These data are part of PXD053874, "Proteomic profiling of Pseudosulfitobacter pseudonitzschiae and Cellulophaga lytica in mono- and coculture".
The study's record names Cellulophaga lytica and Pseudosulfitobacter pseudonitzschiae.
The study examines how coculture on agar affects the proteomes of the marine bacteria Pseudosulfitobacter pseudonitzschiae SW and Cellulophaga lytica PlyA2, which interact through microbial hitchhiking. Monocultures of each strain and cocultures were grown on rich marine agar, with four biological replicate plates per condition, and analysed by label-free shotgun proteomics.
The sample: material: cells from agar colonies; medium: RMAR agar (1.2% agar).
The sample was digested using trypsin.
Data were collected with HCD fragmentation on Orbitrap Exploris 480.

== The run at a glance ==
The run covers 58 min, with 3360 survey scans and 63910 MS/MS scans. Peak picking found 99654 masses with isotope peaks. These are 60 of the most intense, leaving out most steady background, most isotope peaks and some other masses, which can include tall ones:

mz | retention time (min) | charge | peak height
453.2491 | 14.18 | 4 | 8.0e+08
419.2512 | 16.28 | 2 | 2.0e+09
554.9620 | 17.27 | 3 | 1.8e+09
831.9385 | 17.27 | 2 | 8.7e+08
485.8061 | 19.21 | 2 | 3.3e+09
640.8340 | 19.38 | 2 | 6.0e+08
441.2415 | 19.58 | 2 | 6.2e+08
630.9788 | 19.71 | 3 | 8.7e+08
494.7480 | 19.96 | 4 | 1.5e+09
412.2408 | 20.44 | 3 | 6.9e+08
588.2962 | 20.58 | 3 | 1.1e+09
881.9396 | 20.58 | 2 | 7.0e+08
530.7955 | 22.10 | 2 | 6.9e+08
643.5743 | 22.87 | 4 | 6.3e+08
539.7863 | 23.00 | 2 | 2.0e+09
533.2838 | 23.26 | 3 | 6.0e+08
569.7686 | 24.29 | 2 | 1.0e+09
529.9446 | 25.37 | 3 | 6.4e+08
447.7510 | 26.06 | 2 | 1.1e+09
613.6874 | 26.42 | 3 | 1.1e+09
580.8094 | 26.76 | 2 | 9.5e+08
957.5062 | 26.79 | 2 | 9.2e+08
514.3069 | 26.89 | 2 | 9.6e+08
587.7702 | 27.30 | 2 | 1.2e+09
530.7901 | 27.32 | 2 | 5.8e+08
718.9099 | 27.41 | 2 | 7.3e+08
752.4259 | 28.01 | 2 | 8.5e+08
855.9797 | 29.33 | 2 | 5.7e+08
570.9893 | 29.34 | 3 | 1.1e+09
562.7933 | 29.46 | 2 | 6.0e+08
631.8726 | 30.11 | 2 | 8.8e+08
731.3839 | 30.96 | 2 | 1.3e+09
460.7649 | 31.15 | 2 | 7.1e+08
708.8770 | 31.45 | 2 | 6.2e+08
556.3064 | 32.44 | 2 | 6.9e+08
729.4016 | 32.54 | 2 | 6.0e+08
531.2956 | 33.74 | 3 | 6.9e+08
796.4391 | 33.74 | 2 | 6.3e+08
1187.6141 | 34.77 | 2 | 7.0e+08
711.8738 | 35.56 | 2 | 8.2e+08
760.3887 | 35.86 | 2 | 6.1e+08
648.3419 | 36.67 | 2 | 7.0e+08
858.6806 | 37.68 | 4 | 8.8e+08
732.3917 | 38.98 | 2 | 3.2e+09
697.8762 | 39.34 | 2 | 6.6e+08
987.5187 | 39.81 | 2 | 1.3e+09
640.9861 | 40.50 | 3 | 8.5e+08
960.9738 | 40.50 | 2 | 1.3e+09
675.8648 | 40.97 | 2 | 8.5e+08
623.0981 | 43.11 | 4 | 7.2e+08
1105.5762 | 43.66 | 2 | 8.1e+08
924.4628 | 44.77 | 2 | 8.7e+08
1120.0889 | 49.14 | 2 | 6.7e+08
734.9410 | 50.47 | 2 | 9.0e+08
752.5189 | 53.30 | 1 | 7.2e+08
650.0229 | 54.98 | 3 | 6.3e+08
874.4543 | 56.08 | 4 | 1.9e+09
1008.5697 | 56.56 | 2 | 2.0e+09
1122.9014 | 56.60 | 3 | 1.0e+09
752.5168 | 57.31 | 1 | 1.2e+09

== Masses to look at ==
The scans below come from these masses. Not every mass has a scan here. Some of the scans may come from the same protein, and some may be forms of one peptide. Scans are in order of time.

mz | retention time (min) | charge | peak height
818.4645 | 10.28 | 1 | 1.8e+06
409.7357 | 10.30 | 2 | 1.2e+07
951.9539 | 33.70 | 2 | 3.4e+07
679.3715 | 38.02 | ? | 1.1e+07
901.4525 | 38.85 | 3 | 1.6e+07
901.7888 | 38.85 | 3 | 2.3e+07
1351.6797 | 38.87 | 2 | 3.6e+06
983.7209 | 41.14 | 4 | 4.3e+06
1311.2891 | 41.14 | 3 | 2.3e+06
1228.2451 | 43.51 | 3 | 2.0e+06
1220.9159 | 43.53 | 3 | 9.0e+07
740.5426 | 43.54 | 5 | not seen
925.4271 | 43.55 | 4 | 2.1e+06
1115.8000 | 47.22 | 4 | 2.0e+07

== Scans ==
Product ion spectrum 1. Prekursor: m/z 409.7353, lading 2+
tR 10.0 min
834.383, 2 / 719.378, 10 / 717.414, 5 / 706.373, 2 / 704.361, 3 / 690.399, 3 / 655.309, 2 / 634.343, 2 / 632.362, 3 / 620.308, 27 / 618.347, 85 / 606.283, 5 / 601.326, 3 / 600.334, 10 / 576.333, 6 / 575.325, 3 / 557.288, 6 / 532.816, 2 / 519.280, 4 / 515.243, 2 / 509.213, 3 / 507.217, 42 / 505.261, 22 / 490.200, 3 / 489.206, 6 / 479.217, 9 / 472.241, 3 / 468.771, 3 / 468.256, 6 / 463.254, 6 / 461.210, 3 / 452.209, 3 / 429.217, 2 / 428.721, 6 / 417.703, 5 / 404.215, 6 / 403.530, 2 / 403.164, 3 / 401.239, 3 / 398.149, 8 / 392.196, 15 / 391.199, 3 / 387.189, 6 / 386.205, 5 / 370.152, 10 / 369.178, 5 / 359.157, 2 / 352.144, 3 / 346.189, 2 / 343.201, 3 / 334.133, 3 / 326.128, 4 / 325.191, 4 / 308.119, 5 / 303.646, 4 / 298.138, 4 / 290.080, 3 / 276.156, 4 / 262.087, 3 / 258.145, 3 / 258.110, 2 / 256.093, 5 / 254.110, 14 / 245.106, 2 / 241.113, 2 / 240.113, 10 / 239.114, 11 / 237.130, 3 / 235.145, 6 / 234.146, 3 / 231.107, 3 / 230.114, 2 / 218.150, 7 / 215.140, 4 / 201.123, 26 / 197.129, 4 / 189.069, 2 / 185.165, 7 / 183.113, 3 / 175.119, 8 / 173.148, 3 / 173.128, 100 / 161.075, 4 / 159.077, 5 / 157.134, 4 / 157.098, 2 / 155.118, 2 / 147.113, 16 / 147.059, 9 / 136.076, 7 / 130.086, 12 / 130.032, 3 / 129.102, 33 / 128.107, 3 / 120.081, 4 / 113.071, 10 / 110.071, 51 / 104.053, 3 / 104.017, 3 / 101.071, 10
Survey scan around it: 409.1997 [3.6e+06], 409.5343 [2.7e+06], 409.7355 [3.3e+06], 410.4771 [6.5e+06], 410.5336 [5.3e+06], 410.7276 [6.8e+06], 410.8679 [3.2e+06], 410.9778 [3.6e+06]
Assignment: TVLTQEK (confidence 0.99)
Matched peaks:
* 101.071 = Imm-Q
* 129.102 = y1-H2O+
* 130.086 = y1-NH3+
* 147.113 = y1+
* 173.128 = a2+
* 183.113 = b2-H2O+
* 201.123 = b2+
* 258.145 = y2-H2O+
* 276.156 = y2+
* 359.157 = int. TQE
* 386.205 = y3-H2O+
* 387.189 = y3-NH3+
* 404.215 = y3+
* 472.241 = int. LTQE
* 505.261 = y4+
* 600.334 = y5-H2O+
* 618.347 = y5+
* 717.414 = y6+

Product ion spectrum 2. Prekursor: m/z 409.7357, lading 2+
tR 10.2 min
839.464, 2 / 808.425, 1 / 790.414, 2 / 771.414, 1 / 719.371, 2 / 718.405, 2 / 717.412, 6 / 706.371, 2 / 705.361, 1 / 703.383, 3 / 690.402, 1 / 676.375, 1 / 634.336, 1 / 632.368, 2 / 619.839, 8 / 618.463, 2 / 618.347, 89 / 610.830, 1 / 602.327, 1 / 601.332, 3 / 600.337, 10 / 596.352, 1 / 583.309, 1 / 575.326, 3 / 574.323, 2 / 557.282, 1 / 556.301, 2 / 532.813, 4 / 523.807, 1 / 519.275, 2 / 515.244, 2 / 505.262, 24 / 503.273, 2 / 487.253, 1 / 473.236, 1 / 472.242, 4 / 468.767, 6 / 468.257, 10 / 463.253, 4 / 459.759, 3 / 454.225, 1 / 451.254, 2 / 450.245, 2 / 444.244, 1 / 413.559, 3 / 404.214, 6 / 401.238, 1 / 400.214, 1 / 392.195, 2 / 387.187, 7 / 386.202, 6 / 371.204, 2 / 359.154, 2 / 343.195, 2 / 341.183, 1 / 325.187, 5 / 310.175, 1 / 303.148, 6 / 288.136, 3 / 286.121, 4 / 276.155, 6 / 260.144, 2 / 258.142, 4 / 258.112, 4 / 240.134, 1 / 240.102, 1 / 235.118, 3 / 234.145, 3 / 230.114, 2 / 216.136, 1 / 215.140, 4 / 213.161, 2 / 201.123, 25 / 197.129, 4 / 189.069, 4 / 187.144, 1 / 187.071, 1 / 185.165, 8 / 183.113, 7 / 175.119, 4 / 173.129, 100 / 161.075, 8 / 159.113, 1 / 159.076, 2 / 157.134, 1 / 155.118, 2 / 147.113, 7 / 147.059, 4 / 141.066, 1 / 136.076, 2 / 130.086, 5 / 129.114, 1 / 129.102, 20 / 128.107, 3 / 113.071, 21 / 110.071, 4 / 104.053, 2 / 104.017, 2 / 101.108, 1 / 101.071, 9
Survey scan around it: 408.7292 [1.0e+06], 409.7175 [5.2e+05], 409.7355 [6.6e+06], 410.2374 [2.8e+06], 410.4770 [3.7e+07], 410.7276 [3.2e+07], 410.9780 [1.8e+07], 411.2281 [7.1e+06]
Same precursor as scan 1 and at about the same time. Shared peaks include that scan's b2+, y1+, y2+, y3+, y4+, y5+ and y6+.
Assignment: TVLTQEK (confidence 0.99)
Matched peaks:
* 101.071 = Imm-Q
* 101.108 = Imm-K
* 129.102 = y1-H2O+
* 130.086 = y1-NH3+
* 147.113 = y1+
* 173.129 = a2+
* 183.113 = b2-H2O+
* 185.165 = int. VL-CO
* 187.144 = int. LT-CO
* 197.129 = int. LT-H2O
* 201.123 = b2+
* 213.161 = int. VL
* 215.140 = int. LT
* 230.114 = int. TQ
* 258.142 = y2-H2O+
* 276.155 = y2+
* 325.187 = int. LTQ-H2O
* 343.195 = int. LTQ
* 359.154 = int. TQE
* 386.202 = y3-H2O+
* 387.187 = y3-NH3+
* 404.214 = y3+
* 472.242 = int. LTQE
* 487.253 = y4-H2O+
* 505.262 = y4+
* 600.337 = y5-H2O+
* 618.347 = y5+
* 717.412 = y6+

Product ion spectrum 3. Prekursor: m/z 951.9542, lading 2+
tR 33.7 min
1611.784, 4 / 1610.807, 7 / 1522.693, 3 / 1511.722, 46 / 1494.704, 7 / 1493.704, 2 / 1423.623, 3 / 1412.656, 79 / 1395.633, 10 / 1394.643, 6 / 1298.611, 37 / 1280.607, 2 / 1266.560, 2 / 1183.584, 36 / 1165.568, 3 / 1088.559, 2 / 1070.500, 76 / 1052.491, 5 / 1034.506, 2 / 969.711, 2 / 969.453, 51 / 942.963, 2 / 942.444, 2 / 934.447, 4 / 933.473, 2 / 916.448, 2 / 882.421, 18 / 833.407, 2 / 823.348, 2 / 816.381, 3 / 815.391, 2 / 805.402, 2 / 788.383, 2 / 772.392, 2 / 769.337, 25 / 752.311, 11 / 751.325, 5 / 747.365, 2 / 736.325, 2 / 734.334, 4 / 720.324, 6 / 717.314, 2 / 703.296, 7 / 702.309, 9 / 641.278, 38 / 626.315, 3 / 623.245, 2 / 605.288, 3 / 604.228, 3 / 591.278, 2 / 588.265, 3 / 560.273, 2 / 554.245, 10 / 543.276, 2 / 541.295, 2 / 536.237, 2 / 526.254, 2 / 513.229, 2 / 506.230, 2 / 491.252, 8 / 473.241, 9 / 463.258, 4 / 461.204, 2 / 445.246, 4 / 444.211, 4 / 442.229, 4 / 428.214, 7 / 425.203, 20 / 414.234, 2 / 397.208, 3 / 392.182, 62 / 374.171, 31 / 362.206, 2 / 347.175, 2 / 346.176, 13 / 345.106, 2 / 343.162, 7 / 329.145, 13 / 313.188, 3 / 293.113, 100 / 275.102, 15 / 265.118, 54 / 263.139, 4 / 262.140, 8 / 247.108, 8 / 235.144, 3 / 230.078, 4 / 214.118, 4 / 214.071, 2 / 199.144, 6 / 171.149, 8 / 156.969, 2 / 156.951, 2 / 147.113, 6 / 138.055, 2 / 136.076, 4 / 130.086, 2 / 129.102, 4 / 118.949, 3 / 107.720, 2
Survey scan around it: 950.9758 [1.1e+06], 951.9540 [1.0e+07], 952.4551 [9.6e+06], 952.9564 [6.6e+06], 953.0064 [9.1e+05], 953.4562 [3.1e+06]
Assignment: EYVVNDLTSLQSEYDK (confidence 0.99)
Matched peaks:
* 129.102 = y1-H2O+
* 130.086 = y1-NH3+
* 136.076 = Imm-Y
* 147.113 = y1+
* 171.149 = int. VV-CO
* 199.144 = int. VV
* 214.118 = int. VN
* 230.078 = int. ND
* 235.144 = int. YV-CO
* 262.140 = y2+
* 263.139 = int. YV
* 265.118 = a2+
* 275.102 = b2-H2O+
* 293.113 = b2+
* 313.188 = int. VVN
* 329.145 = int. VND
* 343.162 = int. NDL
* 362.206 = int. YVV
* 374.171 = b3-H2O+
* 392.182 = b3+
* 425.203 = y3+
* 428.214 = int. VVND
* 442.229 = int. VNDL
* 444.211 = int. NDLT
* 463.258 = a4+
* 473.241 = b4-H2O+
* 491.252 = b4+
* 536.237 = y4-H2O+
* 554.245 = y4+
* 588.265 = b5-NH3+
* 605.288 = b5+
* 641.278 = y5+
* 702.309 = b6-H2O+
* 703.296 = b6-NH3+
* 720.324 = b6+
* 747.365 = y13-H2O++
* 751.325 = y6-H2O+
* 752.311 = y6-NH3+
* 769.337 = y6+
* 815.391 = b7-H2O+
* 816.381 = b7-NH3+
* 833.407 = b7+
* 882.421 = y7+
* 916.448 = b8-H2O+
* 934.447 = b8+
* 969.453 = y8+
* 1052.491 = y9-H2O+
* 1070.500 = y9+
* 1165.568 = y10-H2O+
* 1183.584 = y10+
* 1280.607 = y11-H2O+
* 1298.611 = y11+
* 1394.643 = y12-H2O+
* 1395.633 = y12-NH3+
* 1412.656 = y12+
* 1493.704 = y13-H2O+
* 1494.704 = y13-NH3+
* 1511.722 = y13+

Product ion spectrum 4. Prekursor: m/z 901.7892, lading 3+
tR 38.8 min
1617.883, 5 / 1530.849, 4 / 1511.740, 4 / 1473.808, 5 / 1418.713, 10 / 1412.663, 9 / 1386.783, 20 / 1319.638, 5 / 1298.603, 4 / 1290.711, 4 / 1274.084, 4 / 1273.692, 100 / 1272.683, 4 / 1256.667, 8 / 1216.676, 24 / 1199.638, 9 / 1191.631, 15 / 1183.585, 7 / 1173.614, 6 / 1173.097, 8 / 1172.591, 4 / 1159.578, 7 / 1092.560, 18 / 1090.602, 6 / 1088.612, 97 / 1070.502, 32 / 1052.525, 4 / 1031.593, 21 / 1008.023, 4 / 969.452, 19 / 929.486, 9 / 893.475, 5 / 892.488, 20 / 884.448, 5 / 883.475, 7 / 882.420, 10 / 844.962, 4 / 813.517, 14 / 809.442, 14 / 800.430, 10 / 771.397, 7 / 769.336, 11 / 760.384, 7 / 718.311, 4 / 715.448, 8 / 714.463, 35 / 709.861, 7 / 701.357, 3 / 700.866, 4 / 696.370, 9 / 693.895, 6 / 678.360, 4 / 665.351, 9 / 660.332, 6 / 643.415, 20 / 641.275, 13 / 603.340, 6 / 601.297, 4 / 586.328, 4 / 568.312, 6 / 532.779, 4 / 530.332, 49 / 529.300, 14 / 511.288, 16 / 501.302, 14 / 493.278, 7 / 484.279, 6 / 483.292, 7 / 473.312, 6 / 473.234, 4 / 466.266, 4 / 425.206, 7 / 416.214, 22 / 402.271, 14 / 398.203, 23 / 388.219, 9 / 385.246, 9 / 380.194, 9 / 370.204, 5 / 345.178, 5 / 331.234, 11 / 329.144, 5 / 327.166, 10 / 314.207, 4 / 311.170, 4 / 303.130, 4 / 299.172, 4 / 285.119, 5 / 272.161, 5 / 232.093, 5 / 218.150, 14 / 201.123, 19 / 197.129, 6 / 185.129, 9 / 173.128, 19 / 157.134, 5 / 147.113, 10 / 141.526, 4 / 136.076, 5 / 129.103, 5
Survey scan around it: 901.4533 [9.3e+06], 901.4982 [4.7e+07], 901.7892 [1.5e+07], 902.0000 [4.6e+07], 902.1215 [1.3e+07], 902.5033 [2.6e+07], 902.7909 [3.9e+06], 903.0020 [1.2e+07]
Assignment: TVLTQEKEYVVNDLTSLQSEYDK picked at isotope +1 (confidence 0.99)
Matched peaks:
* 129.103 = y1-H2O+
* 136.076 = Imm-Y
* 147.113 = y1+
* 173.128 = a2+
* 201.123 = b2+
* 314.207 = b3+
* 329.144 = int. VND
* 416.214 = int. SLQS
* 425.206 = y3+
* 641.275 = y5+
* 760.384 = b13++
* 769.336 = y6+
* 882.420 = y7+
* 929.486 = b8+
* 969.452 = y8+
* 1070.502 = y9+
* 1092.560 = b9+
* 1173.614 = b10-H2O+
* 1183.585 = y10+
* 1191.631 = b10+
* 1272.683 = b11-H2O+
* 1273.692 = b11-H2O+ isotope
* 1290.711 = b11+
* 1298.603 = y11+
* 1412.663 = y12+
* 1511.740 = y13+

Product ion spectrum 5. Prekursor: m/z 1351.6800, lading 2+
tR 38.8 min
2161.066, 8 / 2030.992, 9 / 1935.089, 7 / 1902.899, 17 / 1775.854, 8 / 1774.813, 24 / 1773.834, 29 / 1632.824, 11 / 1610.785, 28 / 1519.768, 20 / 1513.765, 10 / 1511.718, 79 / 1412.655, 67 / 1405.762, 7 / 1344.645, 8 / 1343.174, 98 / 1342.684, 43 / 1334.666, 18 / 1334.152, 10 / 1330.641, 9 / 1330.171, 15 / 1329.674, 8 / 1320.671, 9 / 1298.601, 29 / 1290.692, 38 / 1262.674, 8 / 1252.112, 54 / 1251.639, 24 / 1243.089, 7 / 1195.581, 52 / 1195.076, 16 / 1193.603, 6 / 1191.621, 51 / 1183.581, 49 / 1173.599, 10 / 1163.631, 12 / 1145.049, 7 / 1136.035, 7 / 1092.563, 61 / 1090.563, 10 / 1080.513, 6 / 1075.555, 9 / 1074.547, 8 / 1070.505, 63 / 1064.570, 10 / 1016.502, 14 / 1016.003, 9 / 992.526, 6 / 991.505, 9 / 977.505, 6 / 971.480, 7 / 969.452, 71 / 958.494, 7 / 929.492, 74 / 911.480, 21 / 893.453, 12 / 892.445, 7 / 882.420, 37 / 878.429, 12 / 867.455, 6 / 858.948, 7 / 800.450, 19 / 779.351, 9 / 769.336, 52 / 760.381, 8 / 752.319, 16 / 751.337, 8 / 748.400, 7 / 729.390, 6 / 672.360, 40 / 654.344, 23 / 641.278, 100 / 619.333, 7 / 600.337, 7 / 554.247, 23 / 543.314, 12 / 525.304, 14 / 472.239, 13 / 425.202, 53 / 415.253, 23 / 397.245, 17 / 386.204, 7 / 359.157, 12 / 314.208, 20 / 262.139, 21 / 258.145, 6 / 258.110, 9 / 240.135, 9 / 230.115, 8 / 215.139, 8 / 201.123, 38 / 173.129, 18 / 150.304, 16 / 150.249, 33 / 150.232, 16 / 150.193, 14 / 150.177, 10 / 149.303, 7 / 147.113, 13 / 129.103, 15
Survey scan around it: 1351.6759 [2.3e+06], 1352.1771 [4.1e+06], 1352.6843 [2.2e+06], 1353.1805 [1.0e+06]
Relative to scan 3, the neutral mass is about 799.45 Da heavier. Recurring here: scan 3's y6+, y7+, y8+, y9+, y10+, y11+, y12+ and y13+. Shifted by that mass: that scan's b2+ to 1092.563 (b9+ here), b3+ to 1191.621 (b10+ here), b4+ to 1290.692 (b11+ here), b6+ to 1519.768 (b13+ here), b7+ to 1632.824 (b14+ here).
Assignment: TVLTQEKEYVVNDLTSLQSEYDK (confidence 0.99)
Matched peaks:
* 129.103 = y1-H2O+
* 147.113 = y1+
* 173.129 = a2+
* 201.123 = b2+
* 215.139 = int. LT
* 230.115 = int. TQ
* 240.135 = int. EK-H2O
* 258.110 = int. QE
* 258.145 = int. EK
* 262.139 = y2+
* 314.208 = b3+
* 359.157 = int. TQE
* 386.204 = int. QEK
* 397.245 = b4-H2O+
* 415.253 = b4+
* 425.202 = y3+
* 472.239 = int. LTQE
* 525.304 = b5-H2O+
* 543.314 = b5+
* 554.247 = y4+
* 641.278 = y5+
* 654.344 = b6-H2O+
* 672.360 = b6+
* 751.337 = y6-H2O+
* 752.319 = y6-NH3+
* 760.381 = b13++
* 769.336 = y6+
* 800.450 = b7+
* 858.948 = b15-NH3++
* 867.455 = b15++
* 878.429 = y15-H2O++
* 882.420 = y7+
* 911.480 = b8-H2O+
* 929.492 = b8+
* 958.494 = b17-H2O++
* 969.452 = y8+
* 1016.003 = y17++
* 1016.502 = y17++ isotope
* 1070.505 = y9+
* 1074.547 = b9-H2O+
* 1075.555 = b9-H2O+ isotope
* 1080.513 = y18++
* 1092.563 = b9+
* 1136.035 = y19-NH3++
* 1163.631 = a10+
* 1173.599 = b10-H2O+
* 1183.581 = y10+
* 1191.621 = b10+
* 1195.076 = y20++
* 1243.089 = y21-NH3++
* 1290.692 = b11+
* 1298.601 = y11+
* 1342.684 = prec-H2O++
* 1343.174 = prec-NH3++
* 1412.655 = y12+
* 1511.718 = y13+
* 1519.768 = b13+
* 1610.785 = y14+
* 1632.824 = b14+
* 1773.834 = y15+
* 1902.899 = y16+
* 2030.992 = y17+

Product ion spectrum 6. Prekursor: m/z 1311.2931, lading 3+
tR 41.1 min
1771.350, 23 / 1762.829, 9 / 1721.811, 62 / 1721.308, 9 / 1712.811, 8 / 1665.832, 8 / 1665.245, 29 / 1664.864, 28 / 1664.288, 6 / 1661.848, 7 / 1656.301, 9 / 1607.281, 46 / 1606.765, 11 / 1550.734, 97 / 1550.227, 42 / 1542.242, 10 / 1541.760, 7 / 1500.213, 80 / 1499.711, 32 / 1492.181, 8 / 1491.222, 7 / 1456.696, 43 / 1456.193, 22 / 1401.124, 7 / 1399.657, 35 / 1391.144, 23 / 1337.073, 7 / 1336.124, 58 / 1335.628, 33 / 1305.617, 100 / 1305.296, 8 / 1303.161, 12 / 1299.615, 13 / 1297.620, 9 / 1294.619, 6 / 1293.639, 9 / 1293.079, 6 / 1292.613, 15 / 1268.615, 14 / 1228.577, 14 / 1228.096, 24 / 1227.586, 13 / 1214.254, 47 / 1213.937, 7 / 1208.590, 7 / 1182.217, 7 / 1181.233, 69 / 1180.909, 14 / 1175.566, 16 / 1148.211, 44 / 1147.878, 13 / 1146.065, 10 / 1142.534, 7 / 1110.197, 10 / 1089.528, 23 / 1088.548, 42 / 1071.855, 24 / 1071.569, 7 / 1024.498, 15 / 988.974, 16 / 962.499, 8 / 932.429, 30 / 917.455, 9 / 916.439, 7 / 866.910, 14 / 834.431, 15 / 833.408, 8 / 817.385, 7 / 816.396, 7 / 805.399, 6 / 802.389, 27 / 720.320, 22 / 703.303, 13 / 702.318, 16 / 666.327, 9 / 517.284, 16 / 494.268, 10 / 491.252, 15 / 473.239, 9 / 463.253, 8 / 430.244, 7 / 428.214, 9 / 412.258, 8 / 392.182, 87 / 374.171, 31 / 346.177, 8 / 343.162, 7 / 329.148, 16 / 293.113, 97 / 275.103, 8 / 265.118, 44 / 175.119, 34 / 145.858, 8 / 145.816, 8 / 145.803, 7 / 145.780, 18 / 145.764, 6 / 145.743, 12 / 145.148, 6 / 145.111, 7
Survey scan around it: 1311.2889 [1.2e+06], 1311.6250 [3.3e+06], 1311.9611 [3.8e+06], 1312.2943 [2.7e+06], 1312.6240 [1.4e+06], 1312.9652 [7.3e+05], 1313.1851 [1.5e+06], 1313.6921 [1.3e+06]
Relative to scan 3, this peptide measures about 2028.96 Da heavier. The peaks in common include scan 3's b2+, b3+, b4+, b6+ and b7+.
Assignment: EYVVNDLTSLQSEYDKAIMESNATNEELVEARDR (confidence 0.99)
Matched peaks:
* 175.119 = y1+
* 265.118 = a2+
* 275.103 = b2-H2O+
* 293.113 = b2+
* 329.148 = int. VND
* 343.162 = int. NDL
* 374.171 = b3-H2O+
* 392.182 = b3+
* 428.214 = int. VVND
* 463.253 = a4+
* 473.239 = b4-H2O+
* 491.252 = b4+
* 494.268 = y8++
* 517.284 = y4+
* 666.327 = y11++
* 702.318 = b6-H2O+
* 703.303 = b6-NH3+
* 720.320 = b6+
* 802.389 = y14++
* 833.408 = b7+
* 866.910 = y15++
* 916.439 = b8-H2O+
* 932.429 = y16++
* 988.974 = y17++
* 1024.498 = y18++
* 1088.548 = y19++
* 1146.065 = y20++
* 1227.586 = y21++
* 1228.096 = y21++ isotope
* 1305.296 = prec-H2O+++
* 1305.617 = prec-NH3+++
* 1335.628 = y23++
* 1336.124 = y23++ isotope
* 1391.144 = y24-NH3++
* 1399.657 = y24++
* 1456.193 = y25++
* 1456.696 = y25++ isotope
* 1499.711 = y26++
* 1500.213 = y26++ isotope
* 1550.227 = y27++
* 1550.734 = y27++ isotope
* 1606.765 = y28++
* 1664.288 = y29++
* 1712.811 = y30-NH3++
* 1721.308 = y30++

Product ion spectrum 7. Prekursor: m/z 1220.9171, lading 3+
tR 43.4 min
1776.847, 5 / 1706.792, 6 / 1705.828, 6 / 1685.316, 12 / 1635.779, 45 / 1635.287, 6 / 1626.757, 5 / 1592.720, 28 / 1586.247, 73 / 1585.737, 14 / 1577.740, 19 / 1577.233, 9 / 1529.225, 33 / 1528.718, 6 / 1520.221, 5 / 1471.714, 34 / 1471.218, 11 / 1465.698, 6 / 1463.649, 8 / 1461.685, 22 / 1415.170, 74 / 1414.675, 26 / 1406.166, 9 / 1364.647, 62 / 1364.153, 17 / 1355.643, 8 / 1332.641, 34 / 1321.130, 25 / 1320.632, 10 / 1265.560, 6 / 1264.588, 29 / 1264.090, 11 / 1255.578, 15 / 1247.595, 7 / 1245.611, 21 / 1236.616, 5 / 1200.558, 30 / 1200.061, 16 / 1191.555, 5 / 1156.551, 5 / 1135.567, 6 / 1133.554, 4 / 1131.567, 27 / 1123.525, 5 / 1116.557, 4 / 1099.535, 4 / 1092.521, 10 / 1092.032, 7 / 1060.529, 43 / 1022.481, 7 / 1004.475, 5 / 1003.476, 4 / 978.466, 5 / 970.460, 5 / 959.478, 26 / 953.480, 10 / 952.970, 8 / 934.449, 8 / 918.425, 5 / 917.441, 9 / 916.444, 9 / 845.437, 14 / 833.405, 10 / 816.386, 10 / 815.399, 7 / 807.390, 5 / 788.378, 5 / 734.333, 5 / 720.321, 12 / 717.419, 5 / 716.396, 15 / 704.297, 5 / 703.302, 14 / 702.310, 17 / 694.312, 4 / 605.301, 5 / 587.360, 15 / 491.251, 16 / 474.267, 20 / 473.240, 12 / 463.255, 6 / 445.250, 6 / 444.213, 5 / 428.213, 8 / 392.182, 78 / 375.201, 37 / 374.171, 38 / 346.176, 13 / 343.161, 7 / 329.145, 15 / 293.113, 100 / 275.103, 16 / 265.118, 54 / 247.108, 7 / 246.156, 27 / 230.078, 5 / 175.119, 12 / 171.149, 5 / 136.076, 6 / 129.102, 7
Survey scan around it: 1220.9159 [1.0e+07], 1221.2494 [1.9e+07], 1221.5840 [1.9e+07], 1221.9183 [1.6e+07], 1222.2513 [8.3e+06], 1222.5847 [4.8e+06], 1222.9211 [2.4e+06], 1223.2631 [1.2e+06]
Against scan 6, this peptide measures about 271.13 Da lighter. Recurring here: scan 6's b2+, b3+, b4+, b6+, b7+ and y1+. Shifted by that mass, divided by the ion's charge: scan 6's y4+ to 246.156 (y2+ here), y19++ to 952.970 (y17++ here), y21++ to 1092.032 (y19++ here), y23++ to 1200.061 (y21++ here), y24++ to 1264.090 (y22++ here).
Assignment: EYVVNDLTSLQSEYDKAIMESNATNEELVEAR (confidence 0.99)
Matched peaks:
* 136.076 = Imm-Y
* 175.119 = y1+
* 230.078 = int. ND
* 246.156 = y2+
* 265.118 = a2+
* 275.103 = b2-H2O+
* 293.113 = b2+
* 329.145 = int. VND
* 343.161 = int. NDL
* 374.171 = b3-H2O+
* 375.201 = y3+
* 392.182 = b3+
* 428.213 = int. VVND
* 444.213 = int. NDLT
* 463.255 = a4+
* 473.240 = b4-H2O+
* 474.267 = y4+
* 491.251 = b4+
* 587.360 = y5+
* 605.301 = b5+
* 702.310 = b6-H2O+
* 703.302 = b6-NH3+
* 716.396 = y6+
* 720.321 = b6+
* 815.399 = b7-H2O+
* 816.386 = b7-NH3+
* 833.405 = b7+
* 845.437 = y7+
* 916.444 = b8-H2O+
* 917.441 = b8-NH3+
* 934.449 = b8+
* 952.970 = y17++
* 953.480 = y17++ isotope
* 959.478 = y8+
* 978.466 = b17++
* 1003.476 = b9-H2O+
* 1004.475 = b9-H2O+ isotope
* 1060.529 = y9+
* 1092.032 = y19++
* 1116.557 = b10-H2O+
* 1131.567 = y10+
* 1156.551 = y20++
* 1191.555 = y21-NH3++
* 1200.061 = y21++
* 1200.558 = y21++ isotope
* 1245.611 = y11+
* 1255.578 = y22-NH3++
* 1264.090 = y22++
* 1264.588 = y22++ isotope
* 1320.632 = y23++
* 1321.130 = y23++ isotope
* 1332.641 = y12+
* 1355.643 = y24-NH3++
* 1364.153 = y24++
* 1406.166 = y25-NH3++
* 1414.675 = y25++
* 1415.170 = y25++ isotope
* 1461.685 = y13+
* 1471.218 = y26++
* 1471.714 = y26++ isotope
* 1520.221 = y27-NH3++
* 1528.718 = y27++
* 1577.233 = y28-NH3++
* 1577.740 = y28-NH3++ isotope
* 1585.737 = y28++
* 1592.720 = y14+
* 1626.757 = y29-NH3++
* 1635.287 = y29++
* 1705.828 = y15+
* 1776.847 = y16+

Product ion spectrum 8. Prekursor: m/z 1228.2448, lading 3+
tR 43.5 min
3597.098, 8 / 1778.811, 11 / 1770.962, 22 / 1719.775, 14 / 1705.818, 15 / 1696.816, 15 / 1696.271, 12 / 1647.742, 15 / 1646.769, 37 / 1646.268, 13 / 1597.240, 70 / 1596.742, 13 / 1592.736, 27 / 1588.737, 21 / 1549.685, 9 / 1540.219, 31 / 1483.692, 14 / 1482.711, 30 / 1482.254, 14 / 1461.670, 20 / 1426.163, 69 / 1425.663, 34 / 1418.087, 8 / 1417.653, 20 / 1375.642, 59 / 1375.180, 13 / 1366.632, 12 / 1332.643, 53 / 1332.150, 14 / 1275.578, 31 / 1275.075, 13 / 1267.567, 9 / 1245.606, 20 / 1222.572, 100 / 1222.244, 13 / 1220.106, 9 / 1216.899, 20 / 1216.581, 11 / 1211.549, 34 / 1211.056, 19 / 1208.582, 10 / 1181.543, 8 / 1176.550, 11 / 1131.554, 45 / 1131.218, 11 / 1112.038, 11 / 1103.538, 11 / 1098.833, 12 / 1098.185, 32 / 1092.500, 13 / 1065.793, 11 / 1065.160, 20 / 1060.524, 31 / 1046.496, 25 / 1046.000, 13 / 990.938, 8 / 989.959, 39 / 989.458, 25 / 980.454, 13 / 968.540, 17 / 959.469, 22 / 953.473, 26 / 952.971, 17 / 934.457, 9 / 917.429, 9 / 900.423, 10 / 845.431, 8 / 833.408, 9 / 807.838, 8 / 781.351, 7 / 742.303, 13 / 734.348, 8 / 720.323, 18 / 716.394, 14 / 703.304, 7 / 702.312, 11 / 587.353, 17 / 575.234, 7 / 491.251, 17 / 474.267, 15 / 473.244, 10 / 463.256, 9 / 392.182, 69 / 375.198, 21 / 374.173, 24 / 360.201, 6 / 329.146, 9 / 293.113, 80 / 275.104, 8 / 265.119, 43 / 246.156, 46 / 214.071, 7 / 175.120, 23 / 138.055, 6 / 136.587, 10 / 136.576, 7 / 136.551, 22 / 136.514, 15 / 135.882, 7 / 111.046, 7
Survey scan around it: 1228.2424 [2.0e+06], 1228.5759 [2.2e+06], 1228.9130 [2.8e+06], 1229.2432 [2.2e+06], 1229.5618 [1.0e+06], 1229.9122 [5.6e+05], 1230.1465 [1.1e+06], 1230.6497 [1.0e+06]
Against scan 7, the neutral mass is about 21.98 Da heavier. The peaks in common include scan 7's y9+, y10+, y11+, y12+, y13+, y14+, y15+ and y17++. Shifted by that mass, divided by the ion's charge: scan 7's b17++ to 989.458, y21++ to 1211.056, y22++ to 1275.075, y25++ to 1425.663, y28++ to 1596.742.
Assignment: EYVVNDLTSLQSEYDKAIMESNATNEELVEAR + a sodium ion in place of a proton (+21.982 Da) (site open) (confidence 0.90)
Matched peaks:
* 175.120 = y1+
* 246.156 = y2+
* 265.119 = a2+
* 275.104 = b2-H2O+
* 293.113 = b2+
* 329.146 = int. VND
* 374.173 = b3-H2O+
* 375.198 = y3+
* 392.182 = b3+
* 463.256 = a4+
* 473.244 = b4-H2O+
* 474.267 = y4+
* 491.251 = b4+
* 587.353 = y5+
* 702.312 = b6-H2O+
* 703.304 = b6-NH3+
* 716.394 = y6+
* 720.323 = b6+
* 833.408 = b7+
* 845.431 = y7+
* 917.429 = b8-NH3+
* 934.457 = b8+
* 952.971 = y17++
* 953.473 = y17++ isotope
* 959.469 = y8+
* 980.454 = b17-H2O++
* 989.458 = b17++
* 989.959 = b17++ isotope
* 1046.000 = b18++
* 1046.496 = b18++ isotope
* 1060.524 = y9+
* 1131.554 = y10+
* 1211.056 = y21++
* 1211.549 = y21++ isotope
* 1222.244 = prec-H2O+++
* 1222.572 = prec-NH3+++
* 1245.606 = y11+
* 1267.567 = b22-H2O++
* 1275.075 = y22++
* 1275.578 = y22++ isotope
* 1332.643 = y12+
* 1366.632 = y24-NH3++
* 1425.663 = y25++
* 1426.163 = y25++ isotope
* 1461.670 = y13+
* 1592.736 = y14+
* 1596.742 = y28++
* 1646.268 = y29++
* 1646.769 = y29++ isotope
* 1705.818 = y15+

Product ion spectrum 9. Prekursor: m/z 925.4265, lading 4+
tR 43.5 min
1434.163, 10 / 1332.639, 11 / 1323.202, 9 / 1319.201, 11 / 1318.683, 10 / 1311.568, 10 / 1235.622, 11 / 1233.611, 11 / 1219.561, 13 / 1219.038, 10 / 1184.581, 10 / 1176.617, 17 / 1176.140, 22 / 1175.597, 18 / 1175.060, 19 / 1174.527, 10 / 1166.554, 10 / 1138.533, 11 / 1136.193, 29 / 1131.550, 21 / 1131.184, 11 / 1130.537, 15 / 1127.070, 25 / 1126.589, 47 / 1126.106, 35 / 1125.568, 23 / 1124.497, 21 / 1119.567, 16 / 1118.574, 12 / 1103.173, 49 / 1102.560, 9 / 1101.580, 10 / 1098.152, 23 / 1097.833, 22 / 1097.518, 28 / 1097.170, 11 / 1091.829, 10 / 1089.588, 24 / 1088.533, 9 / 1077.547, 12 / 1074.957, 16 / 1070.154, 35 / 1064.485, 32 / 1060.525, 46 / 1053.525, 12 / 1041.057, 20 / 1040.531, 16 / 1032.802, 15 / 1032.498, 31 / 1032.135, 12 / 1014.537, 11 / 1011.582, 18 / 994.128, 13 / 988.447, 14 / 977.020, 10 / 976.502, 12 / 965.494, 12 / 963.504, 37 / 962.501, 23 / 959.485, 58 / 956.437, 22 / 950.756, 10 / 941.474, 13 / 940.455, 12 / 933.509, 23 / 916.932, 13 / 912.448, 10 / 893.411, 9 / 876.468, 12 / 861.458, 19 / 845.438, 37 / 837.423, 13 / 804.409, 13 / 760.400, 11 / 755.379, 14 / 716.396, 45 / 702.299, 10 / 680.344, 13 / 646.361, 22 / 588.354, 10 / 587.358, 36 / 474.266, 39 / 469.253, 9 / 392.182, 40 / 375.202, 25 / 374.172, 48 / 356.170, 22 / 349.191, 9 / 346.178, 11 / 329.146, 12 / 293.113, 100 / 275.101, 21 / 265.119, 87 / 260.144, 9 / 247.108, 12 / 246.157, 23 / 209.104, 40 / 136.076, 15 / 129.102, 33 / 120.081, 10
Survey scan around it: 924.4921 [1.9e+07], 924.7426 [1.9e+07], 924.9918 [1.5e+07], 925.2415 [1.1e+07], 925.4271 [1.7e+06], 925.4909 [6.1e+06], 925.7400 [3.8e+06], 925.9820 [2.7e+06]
Relative to scan 7, this peptide measures about 37.95 Da heavier. Recurring here: that scan's y4+, y5+, y6+, y7+, y8+, y9+, y10+ and y12+. Moved by the same mass, divided by the ion's charge: scan 7's y21++ to 1219.038.
Assignment: EYVVNDLTSLQSEYDKAIMESNATNEELVEAR and a calcium ion in place of two protons (+37.947 Da), position not fixed by the fragments (confidence 0.90)
Matched peaks:
* 136.076 = Imm-Y
* 246.157 = y2+
* 265.119 = a2+
* 275.101 = b2-H2O+
* 293.113 = b2+
* 329.146 = int. VND
* 374.172 = b3-H2O+
* 375.202 = y3+
* 392.182 = b3+
* 474.266 = y4+
* 587.358 = y5+
* 702.299 = b6-H2O+
* 716.396 = y6+
* 845.438 = y7+
* 893.411 = y23+++
* 941.474 = y8-H2O+
* 959.485 = y8+
* 988.447 = b17-H2O++
* 1032.135 = y27+++
* 1060.525 = y9+
* 1070.154 = y28+++
* 1103.173 = y29+++
* 1131.550 = y10+
* 1136.193 = y30+++
* 1219.038 = y21++
* 1311.568 = b23-NH3++
* 1332.639 = y12+

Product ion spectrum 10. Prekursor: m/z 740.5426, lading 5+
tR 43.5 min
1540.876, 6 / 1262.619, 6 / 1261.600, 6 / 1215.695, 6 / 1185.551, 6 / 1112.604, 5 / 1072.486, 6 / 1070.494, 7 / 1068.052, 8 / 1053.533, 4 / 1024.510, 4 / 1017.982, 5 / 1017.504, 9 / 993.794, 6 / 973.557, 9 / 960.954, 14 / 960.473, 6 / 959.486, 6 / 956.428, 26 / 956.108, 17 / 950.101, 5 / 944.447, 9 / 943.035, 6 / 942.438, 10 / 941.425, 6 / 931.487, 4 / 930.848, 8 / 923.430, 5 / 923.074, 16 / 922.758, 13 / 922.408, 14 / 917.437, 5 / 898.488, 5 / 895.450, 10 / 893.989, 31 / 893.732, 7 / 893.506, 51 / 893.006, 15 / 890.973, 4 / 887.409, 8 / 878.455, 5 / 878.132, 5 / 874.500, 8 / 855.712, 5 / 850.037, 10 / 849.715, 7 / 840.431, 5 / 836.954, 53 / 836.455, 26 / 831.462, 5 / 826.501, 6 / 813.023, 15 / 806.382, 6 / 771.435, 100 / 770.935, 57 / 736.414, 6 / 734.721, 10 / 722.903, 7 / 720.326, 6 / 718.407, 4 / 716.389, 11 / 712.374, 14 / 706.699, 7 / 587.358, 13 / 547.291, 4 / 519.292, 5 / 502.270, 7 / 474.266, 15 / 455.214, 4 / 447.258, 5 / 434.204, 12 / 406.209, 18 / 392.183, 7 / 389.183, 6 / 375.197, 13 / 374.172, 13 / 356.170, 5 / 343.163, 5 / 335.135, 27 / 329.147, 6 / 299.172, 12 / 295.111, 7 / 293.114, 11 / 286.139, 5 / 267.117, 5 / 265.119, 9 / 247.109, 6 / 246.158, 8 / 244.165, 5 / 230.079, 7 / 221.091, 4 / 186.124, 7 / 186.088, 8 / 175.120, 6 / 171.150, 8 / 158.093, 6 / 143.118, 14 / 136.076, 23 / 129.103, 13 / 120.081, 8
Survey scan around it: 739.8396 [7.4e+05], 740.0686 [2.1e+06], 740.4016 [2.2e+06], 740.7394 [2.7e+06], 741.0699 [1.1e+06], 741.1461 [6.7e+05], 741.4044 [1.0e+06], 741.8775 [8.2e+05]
Assignment: EYVVNDLTSLQSEYDKAIMESNATNEELVEAR, carrying a calcium ion in place of two protons (+37.947 Da) at an undetermined site (confidence 0.40)
Matched peaks:
* 136.076 = Imm-Y
* 158.093 = y1-NH3+
* 175.120 = y1+
* 246.158 = y2+
* 265.119 = a2+
* 293.114 = b2+
* 329.147 = int. VND
* 343.163 = int. NDL
* 374.172 = b3-H2O+
* 375.197 = y3+
* 392.183 = b3+
* 474.266 = y4+
* 587.358 = y5+
* 716.389 = y6+
* 720.326 = b6+
* 813.023 = y21+++
* 855.712 = y22+++
* 917.437 = b8-NH3+
* 922.408 = y24+++
* 942.438 = y8-NH3+
* 944.447 = y17-NH3++
* 956.108 = y25+++
* 959.486 = y8+
* 993.794 = y26+++
* 1262.619 = b11+

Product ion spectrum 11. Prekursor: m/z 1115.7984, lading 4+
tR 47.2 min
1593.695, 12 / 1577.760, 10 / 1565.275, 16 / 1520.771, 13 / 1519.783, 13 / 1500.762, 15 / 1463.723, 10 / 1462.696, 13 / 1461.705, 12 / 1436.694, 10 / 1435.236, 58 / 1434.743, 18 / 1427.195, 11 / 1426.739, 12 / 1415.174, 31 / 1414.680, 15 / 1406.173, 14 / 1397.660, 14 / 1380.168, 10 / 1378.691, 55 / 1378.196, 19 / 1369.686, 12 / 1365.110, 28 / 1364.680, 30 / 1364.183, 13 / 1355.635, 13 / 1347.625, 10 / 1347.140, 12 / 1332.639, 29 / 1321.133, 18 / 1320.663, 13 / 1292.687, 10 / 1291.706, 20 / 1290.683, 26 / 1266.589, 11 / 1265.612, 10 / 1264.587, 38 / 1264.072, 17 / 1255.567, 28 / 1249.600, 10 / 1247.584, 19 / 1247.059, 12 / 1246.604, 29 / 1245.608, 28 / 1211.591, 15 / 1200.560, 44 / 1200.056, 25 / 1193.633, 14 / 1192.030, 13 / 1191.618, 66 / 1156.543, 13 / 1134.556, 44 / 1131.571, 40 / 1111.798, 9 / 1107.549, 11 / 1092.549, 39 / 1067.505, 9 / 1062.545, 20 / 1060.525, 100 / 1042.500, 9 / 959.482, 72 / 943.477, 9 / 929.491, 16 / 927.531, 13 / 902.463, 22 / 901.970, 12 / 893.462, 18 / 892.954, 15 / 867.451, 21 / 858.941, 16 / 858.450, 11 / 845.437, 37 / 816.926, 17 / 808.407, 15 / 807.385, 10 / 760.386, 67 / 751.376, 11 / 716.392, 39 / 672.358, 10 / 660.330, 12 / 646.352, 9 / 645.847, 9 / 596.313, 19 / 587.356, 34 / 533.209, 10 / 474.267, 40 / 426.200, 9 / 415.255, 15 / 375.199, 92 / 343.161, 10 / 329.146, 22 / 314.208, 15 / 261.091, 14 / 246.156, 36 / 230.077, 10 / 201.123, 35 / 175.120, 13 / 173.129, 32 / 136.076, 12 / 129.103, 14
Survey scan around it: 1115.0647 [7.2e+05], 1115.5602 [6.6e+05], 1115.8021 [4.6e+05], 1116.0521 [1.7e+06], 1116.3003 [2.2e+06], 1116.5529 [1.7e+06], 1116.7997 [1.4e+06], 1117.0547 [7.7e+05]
Against scan 7, the neutral mass is about 799.44 Da heavier. The peaks in common include that scan's y10+, y11+, y12+, y13+, y20++, y21++, y22++ and y25++. Moved by the same mass, divided by the ion's charge: that scan's b2+ to 1092.549 (b9+ here), b3+ to 1191.618 (b10+ here), b4+ to 1290.683 (b11+ here), b6+ to 1519.783 (b13+ here), b17++ to 1378.196 (b24++ here).
Assignment: TVLTQEKEYVVNDLTSLQSEYDKAIMESNATNEELVEAR (confidence 0.99)
Matched peaks:
* 136.076 = Imm-Y
* 173.129 = a2+
* 175.120 = y1+
* 201.123 = b2+
* 230.077 = int. ND
* 246.156 = y2+
* 261.091 = int. ME
* 314.208 = b3+
* 329.146 = int. VND
* 343.161 = int. NDL
* 375.199 = y3+
* 415.255 = b4+
* 474.267 = y4+
* 587.356 = y5+
* 596.313 = b10++
* 645.847 = b11++
* 646.352 = b11++ isotope
* 672.358 = b6+
* 716.392 = y6+
* 751.376 = b13-H2O++
* 760.386 = b13++
* 808.407 = b14-NH3++
* 816.926 = b14++
* 845.437 = y7+
* 858.450 = b15-H2O++
* 858.941 = b15-NH3++
* 867.451 = b15++
* 901.970 = b16-H2O++
* 902.463 = b16-NH3++
* 929.491 = b8+
* 959.482 = y8+
* 1042.500 = y9-H2O+
* 1060.525 = y9+
* 1092.549 = b9+
* 1131.571 = y10+
* 1156.543 = y20++
* 1191.618 = b10+
* 1200.056 = y21++
* 1200.560 = y21++ isotope
* 1245.608 = y11+
* 1246.604 = y11+ isotope
* 1255.567 = y22-NH3++
* 1264.072 = y22++
* 1290.683 = b11+
* 1332.639 = y12+
* 1355.635 = y24-NH3++
* 1369.686 = b24-NH3++
* 1378.196 = b24++
* 1378.691 = b24++ isotope
* 1406.173 = y25-NH3++
* 1414.680 = y25++
* 1415.174 = y25++ isotope
* 1434.743 = b25++
* 1435.236 = b25++ isotope
* 1461.705 = y13+
* 1462.696 = y26-NH3++
* 1519.783 = b13+

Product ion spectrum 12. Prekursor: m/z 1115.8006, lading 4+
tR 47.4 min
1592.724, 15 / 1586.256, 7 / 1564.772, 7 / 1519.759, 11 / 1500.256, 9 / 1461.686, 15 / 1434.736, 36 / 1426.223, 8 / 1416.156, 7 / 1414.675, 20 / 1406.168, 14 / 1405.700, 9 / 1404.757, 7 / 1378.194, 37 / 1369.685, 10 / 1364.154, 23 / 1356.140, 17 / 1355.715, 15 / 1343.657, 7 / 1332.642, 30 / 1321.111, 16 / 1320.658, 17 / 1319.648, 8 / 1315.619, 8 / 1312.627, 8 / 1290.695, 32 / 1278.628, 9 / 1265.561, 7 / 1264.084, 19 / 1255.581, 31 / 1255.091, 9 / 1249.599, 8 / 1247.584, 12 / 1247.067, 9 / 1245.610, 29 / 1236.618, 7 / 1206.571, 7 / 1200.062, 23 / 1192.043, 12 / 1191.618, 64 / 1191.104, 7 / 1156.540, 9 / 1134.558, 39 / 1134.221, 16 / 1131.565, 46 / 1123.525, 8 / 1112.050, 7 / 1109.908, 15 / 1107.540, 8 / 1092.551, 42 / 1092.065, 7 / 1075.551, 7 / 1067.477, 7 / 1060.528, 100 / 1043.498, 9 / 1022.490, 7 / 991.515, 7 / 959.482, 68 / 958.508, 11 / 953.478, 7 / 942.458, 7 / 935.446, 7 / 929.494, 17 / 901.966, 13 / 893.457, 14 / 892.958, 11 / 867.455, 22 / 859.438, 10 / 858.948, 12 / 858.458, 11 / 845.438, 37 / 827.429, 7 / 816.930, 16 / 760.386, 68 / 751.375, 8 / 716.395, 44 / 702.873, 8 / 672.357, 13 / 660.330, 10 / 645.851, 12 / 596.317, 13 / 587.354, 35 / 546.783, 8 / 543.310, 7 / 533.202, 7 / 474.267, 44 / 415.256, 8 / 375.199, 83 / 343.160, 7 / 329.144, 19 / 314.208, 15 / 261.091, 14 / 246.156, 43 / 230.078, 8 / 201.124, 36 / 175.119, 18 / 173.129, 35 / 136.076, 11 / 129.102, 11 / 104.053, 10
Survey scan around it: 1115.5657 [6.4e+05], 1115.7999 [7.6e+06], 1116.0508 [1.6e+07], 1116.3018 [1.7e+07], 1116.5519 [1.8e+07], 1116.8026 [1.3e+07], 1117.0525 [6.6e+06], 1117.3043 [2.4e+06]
Same precursor as scan 11 and at about the same time. The peaks in common include scan 11's y10+, y11+, y12+, y13+, y20++, y21++, y22++ and y25++.
Assignment: TVLTQEKEYVVNDLTSLQSEYDKAIMESNATNEELVEAR (confidence 0.99)
Matched peaks:
* 104.053 = Imm-M
* 136.076 = Imm-Y
* 173.129 = a2+
* 175.119 = y1+
* 201.124 = b2+
* 230.078 = int. ND
* 246.156 = y2+
* 261.091 = int. ME
* 314.208 = b3+
* 329.144 = int. VND
* 343.160 = int. NDL
* 375.199 = y3+
* 415.256 = b4+
* 474.267 = y4+
* 543.310 = b5+
* 546.783 = b9++
* 587.354 = y5+
* 596.317 = b10++
* 645.851 = b11++
* 672.357 = b6+
* 702.873 = b12++
* 716.395 = y6+
* 751.375 = b13-H2O++
* 760.386 = b13++
* 816.930 = b14++
* 827.429 = y7-H2O+
* 845.438 = y7+
* 867.455 = b15++
* 901.966 = b16-H2O++
* 929.494 = b8+
* 942.458 = y8-NH3+
* 958.508 = b17-H2O++
* 959.482 = y8+
* 1060.528 = y9+
* 1092.551 = b9+
* 1131.565 = y10+
* 1134.221 = b30+++
* 1134.558 = b30+++ isotope
* 1156.540 = y20++
* 1191.618 = b10+
* 1200.062 = y21++
* 1245.610 = y11+
* 1255.091 = y22-H2O++
* 1255.581 = y22-NH3++
* 1264.084 = y22++
* 1278.628 = b22++
* 1290.695 = b11+
* 1315.619 = y12-NH3+
* 1332.642 = y12+
* 1364.154 = y24++
* 1369.685 = b24-NH3++
* 1378.194 = b24++
* 1414.675 = y25++
* 1426.223 = b25-NH3++
* 1434.736 = b25++
* 1461.686 = y13+
* 1500.256 = b26++
* 1519.759 = b13+
* 1564.772 = b27++
* 1592.724 = y14+

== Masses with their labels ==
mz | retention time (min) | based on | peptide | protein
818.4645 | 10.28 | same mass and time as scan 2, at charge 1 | TVLTQEK | Chromosome partitioning protein ParA (F0RAG0)
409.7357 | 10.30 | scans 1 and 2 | TVLTQEK | Chromosome partitioning protein ParA (F0RAG0)
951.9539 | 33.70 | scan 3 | EYVVNDLTSLQSEYDK | Chromosome partitioning protein ParA (F0RAG0)
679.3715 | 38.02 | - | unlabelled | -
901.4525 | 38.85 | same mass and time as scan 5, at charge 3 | TVLTQEKEYVVNDLTSLQSEYDK | Chromosome partitioning protein ParA (F0RAG0)
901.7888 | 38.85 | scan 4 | TVLTQEKEYVVNDLTSLQSEYDK picked at isotope +1 | Chromosome partitioning protein ParA (F0RAG0)
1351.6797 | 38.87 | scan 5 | TVLTQEKEYVVNDLTSLQSEYDK | Chromosome partitioning protein ParA (F0RAG0)
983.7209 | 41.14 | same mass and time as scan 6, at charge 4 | EYVVNDLTSLQSEYDKAIMESNATNEELVEARDR | Chromosome partitioning protein ParA (F0RAG0)
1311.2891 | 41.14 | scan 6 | EYVVNDLTSLQSEYDKAIMESNATNEELVEARDR | Chromosome partitioning protein ParA (F0RAG0)
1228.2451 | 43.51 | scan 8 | EYVVNDLTSLQSEYDKAIMESNATNEELVEAR with a sodium ion in place of a proton (+21.982 Da) (unlocalised) | Chromosome partitioning protein ParA (F0RAG0)
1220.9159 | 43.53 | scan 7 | EYVVNDLTSLQSEYDKAIMESNATNEELVEAR | Chromosome partitioning protein ParA (F0RAG0)
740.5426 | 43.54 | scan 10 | EYVVNDLTSLQSEYDKAIMESNATNEELVEAR and a calcium ion in place of two protons (+37.947 Da), position not fixed by the fragments (only a guess) | Chromosome partitioning protein ParA (F0RAG0), if the peptide is right
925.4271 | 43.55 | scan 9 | EYVVNDLTSLQSEYDKAIMESNATNEELVEAR plus a calcium ion in place of two protons (+37.947 Da), site not determined | Chromosome partitioning protein ParA (F0RAG0)
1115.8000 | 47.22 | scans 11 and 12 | TVLTQEKEYVVNDLTSLQSEYDKAIMESNATNEELVEAR | Chromosome partitioning protein ParA (F0RAG0)

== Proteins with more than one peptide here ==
- Scans 1, 2, 3, 4, 5, 6, 7, 8, 9, 11 and 12: 6 peptides of Chromosome partitioning protein ParA (Celly_2706, F0RAG0). These scans cover residues 40-80 of its 295 residues. Scan 10 may belong here too.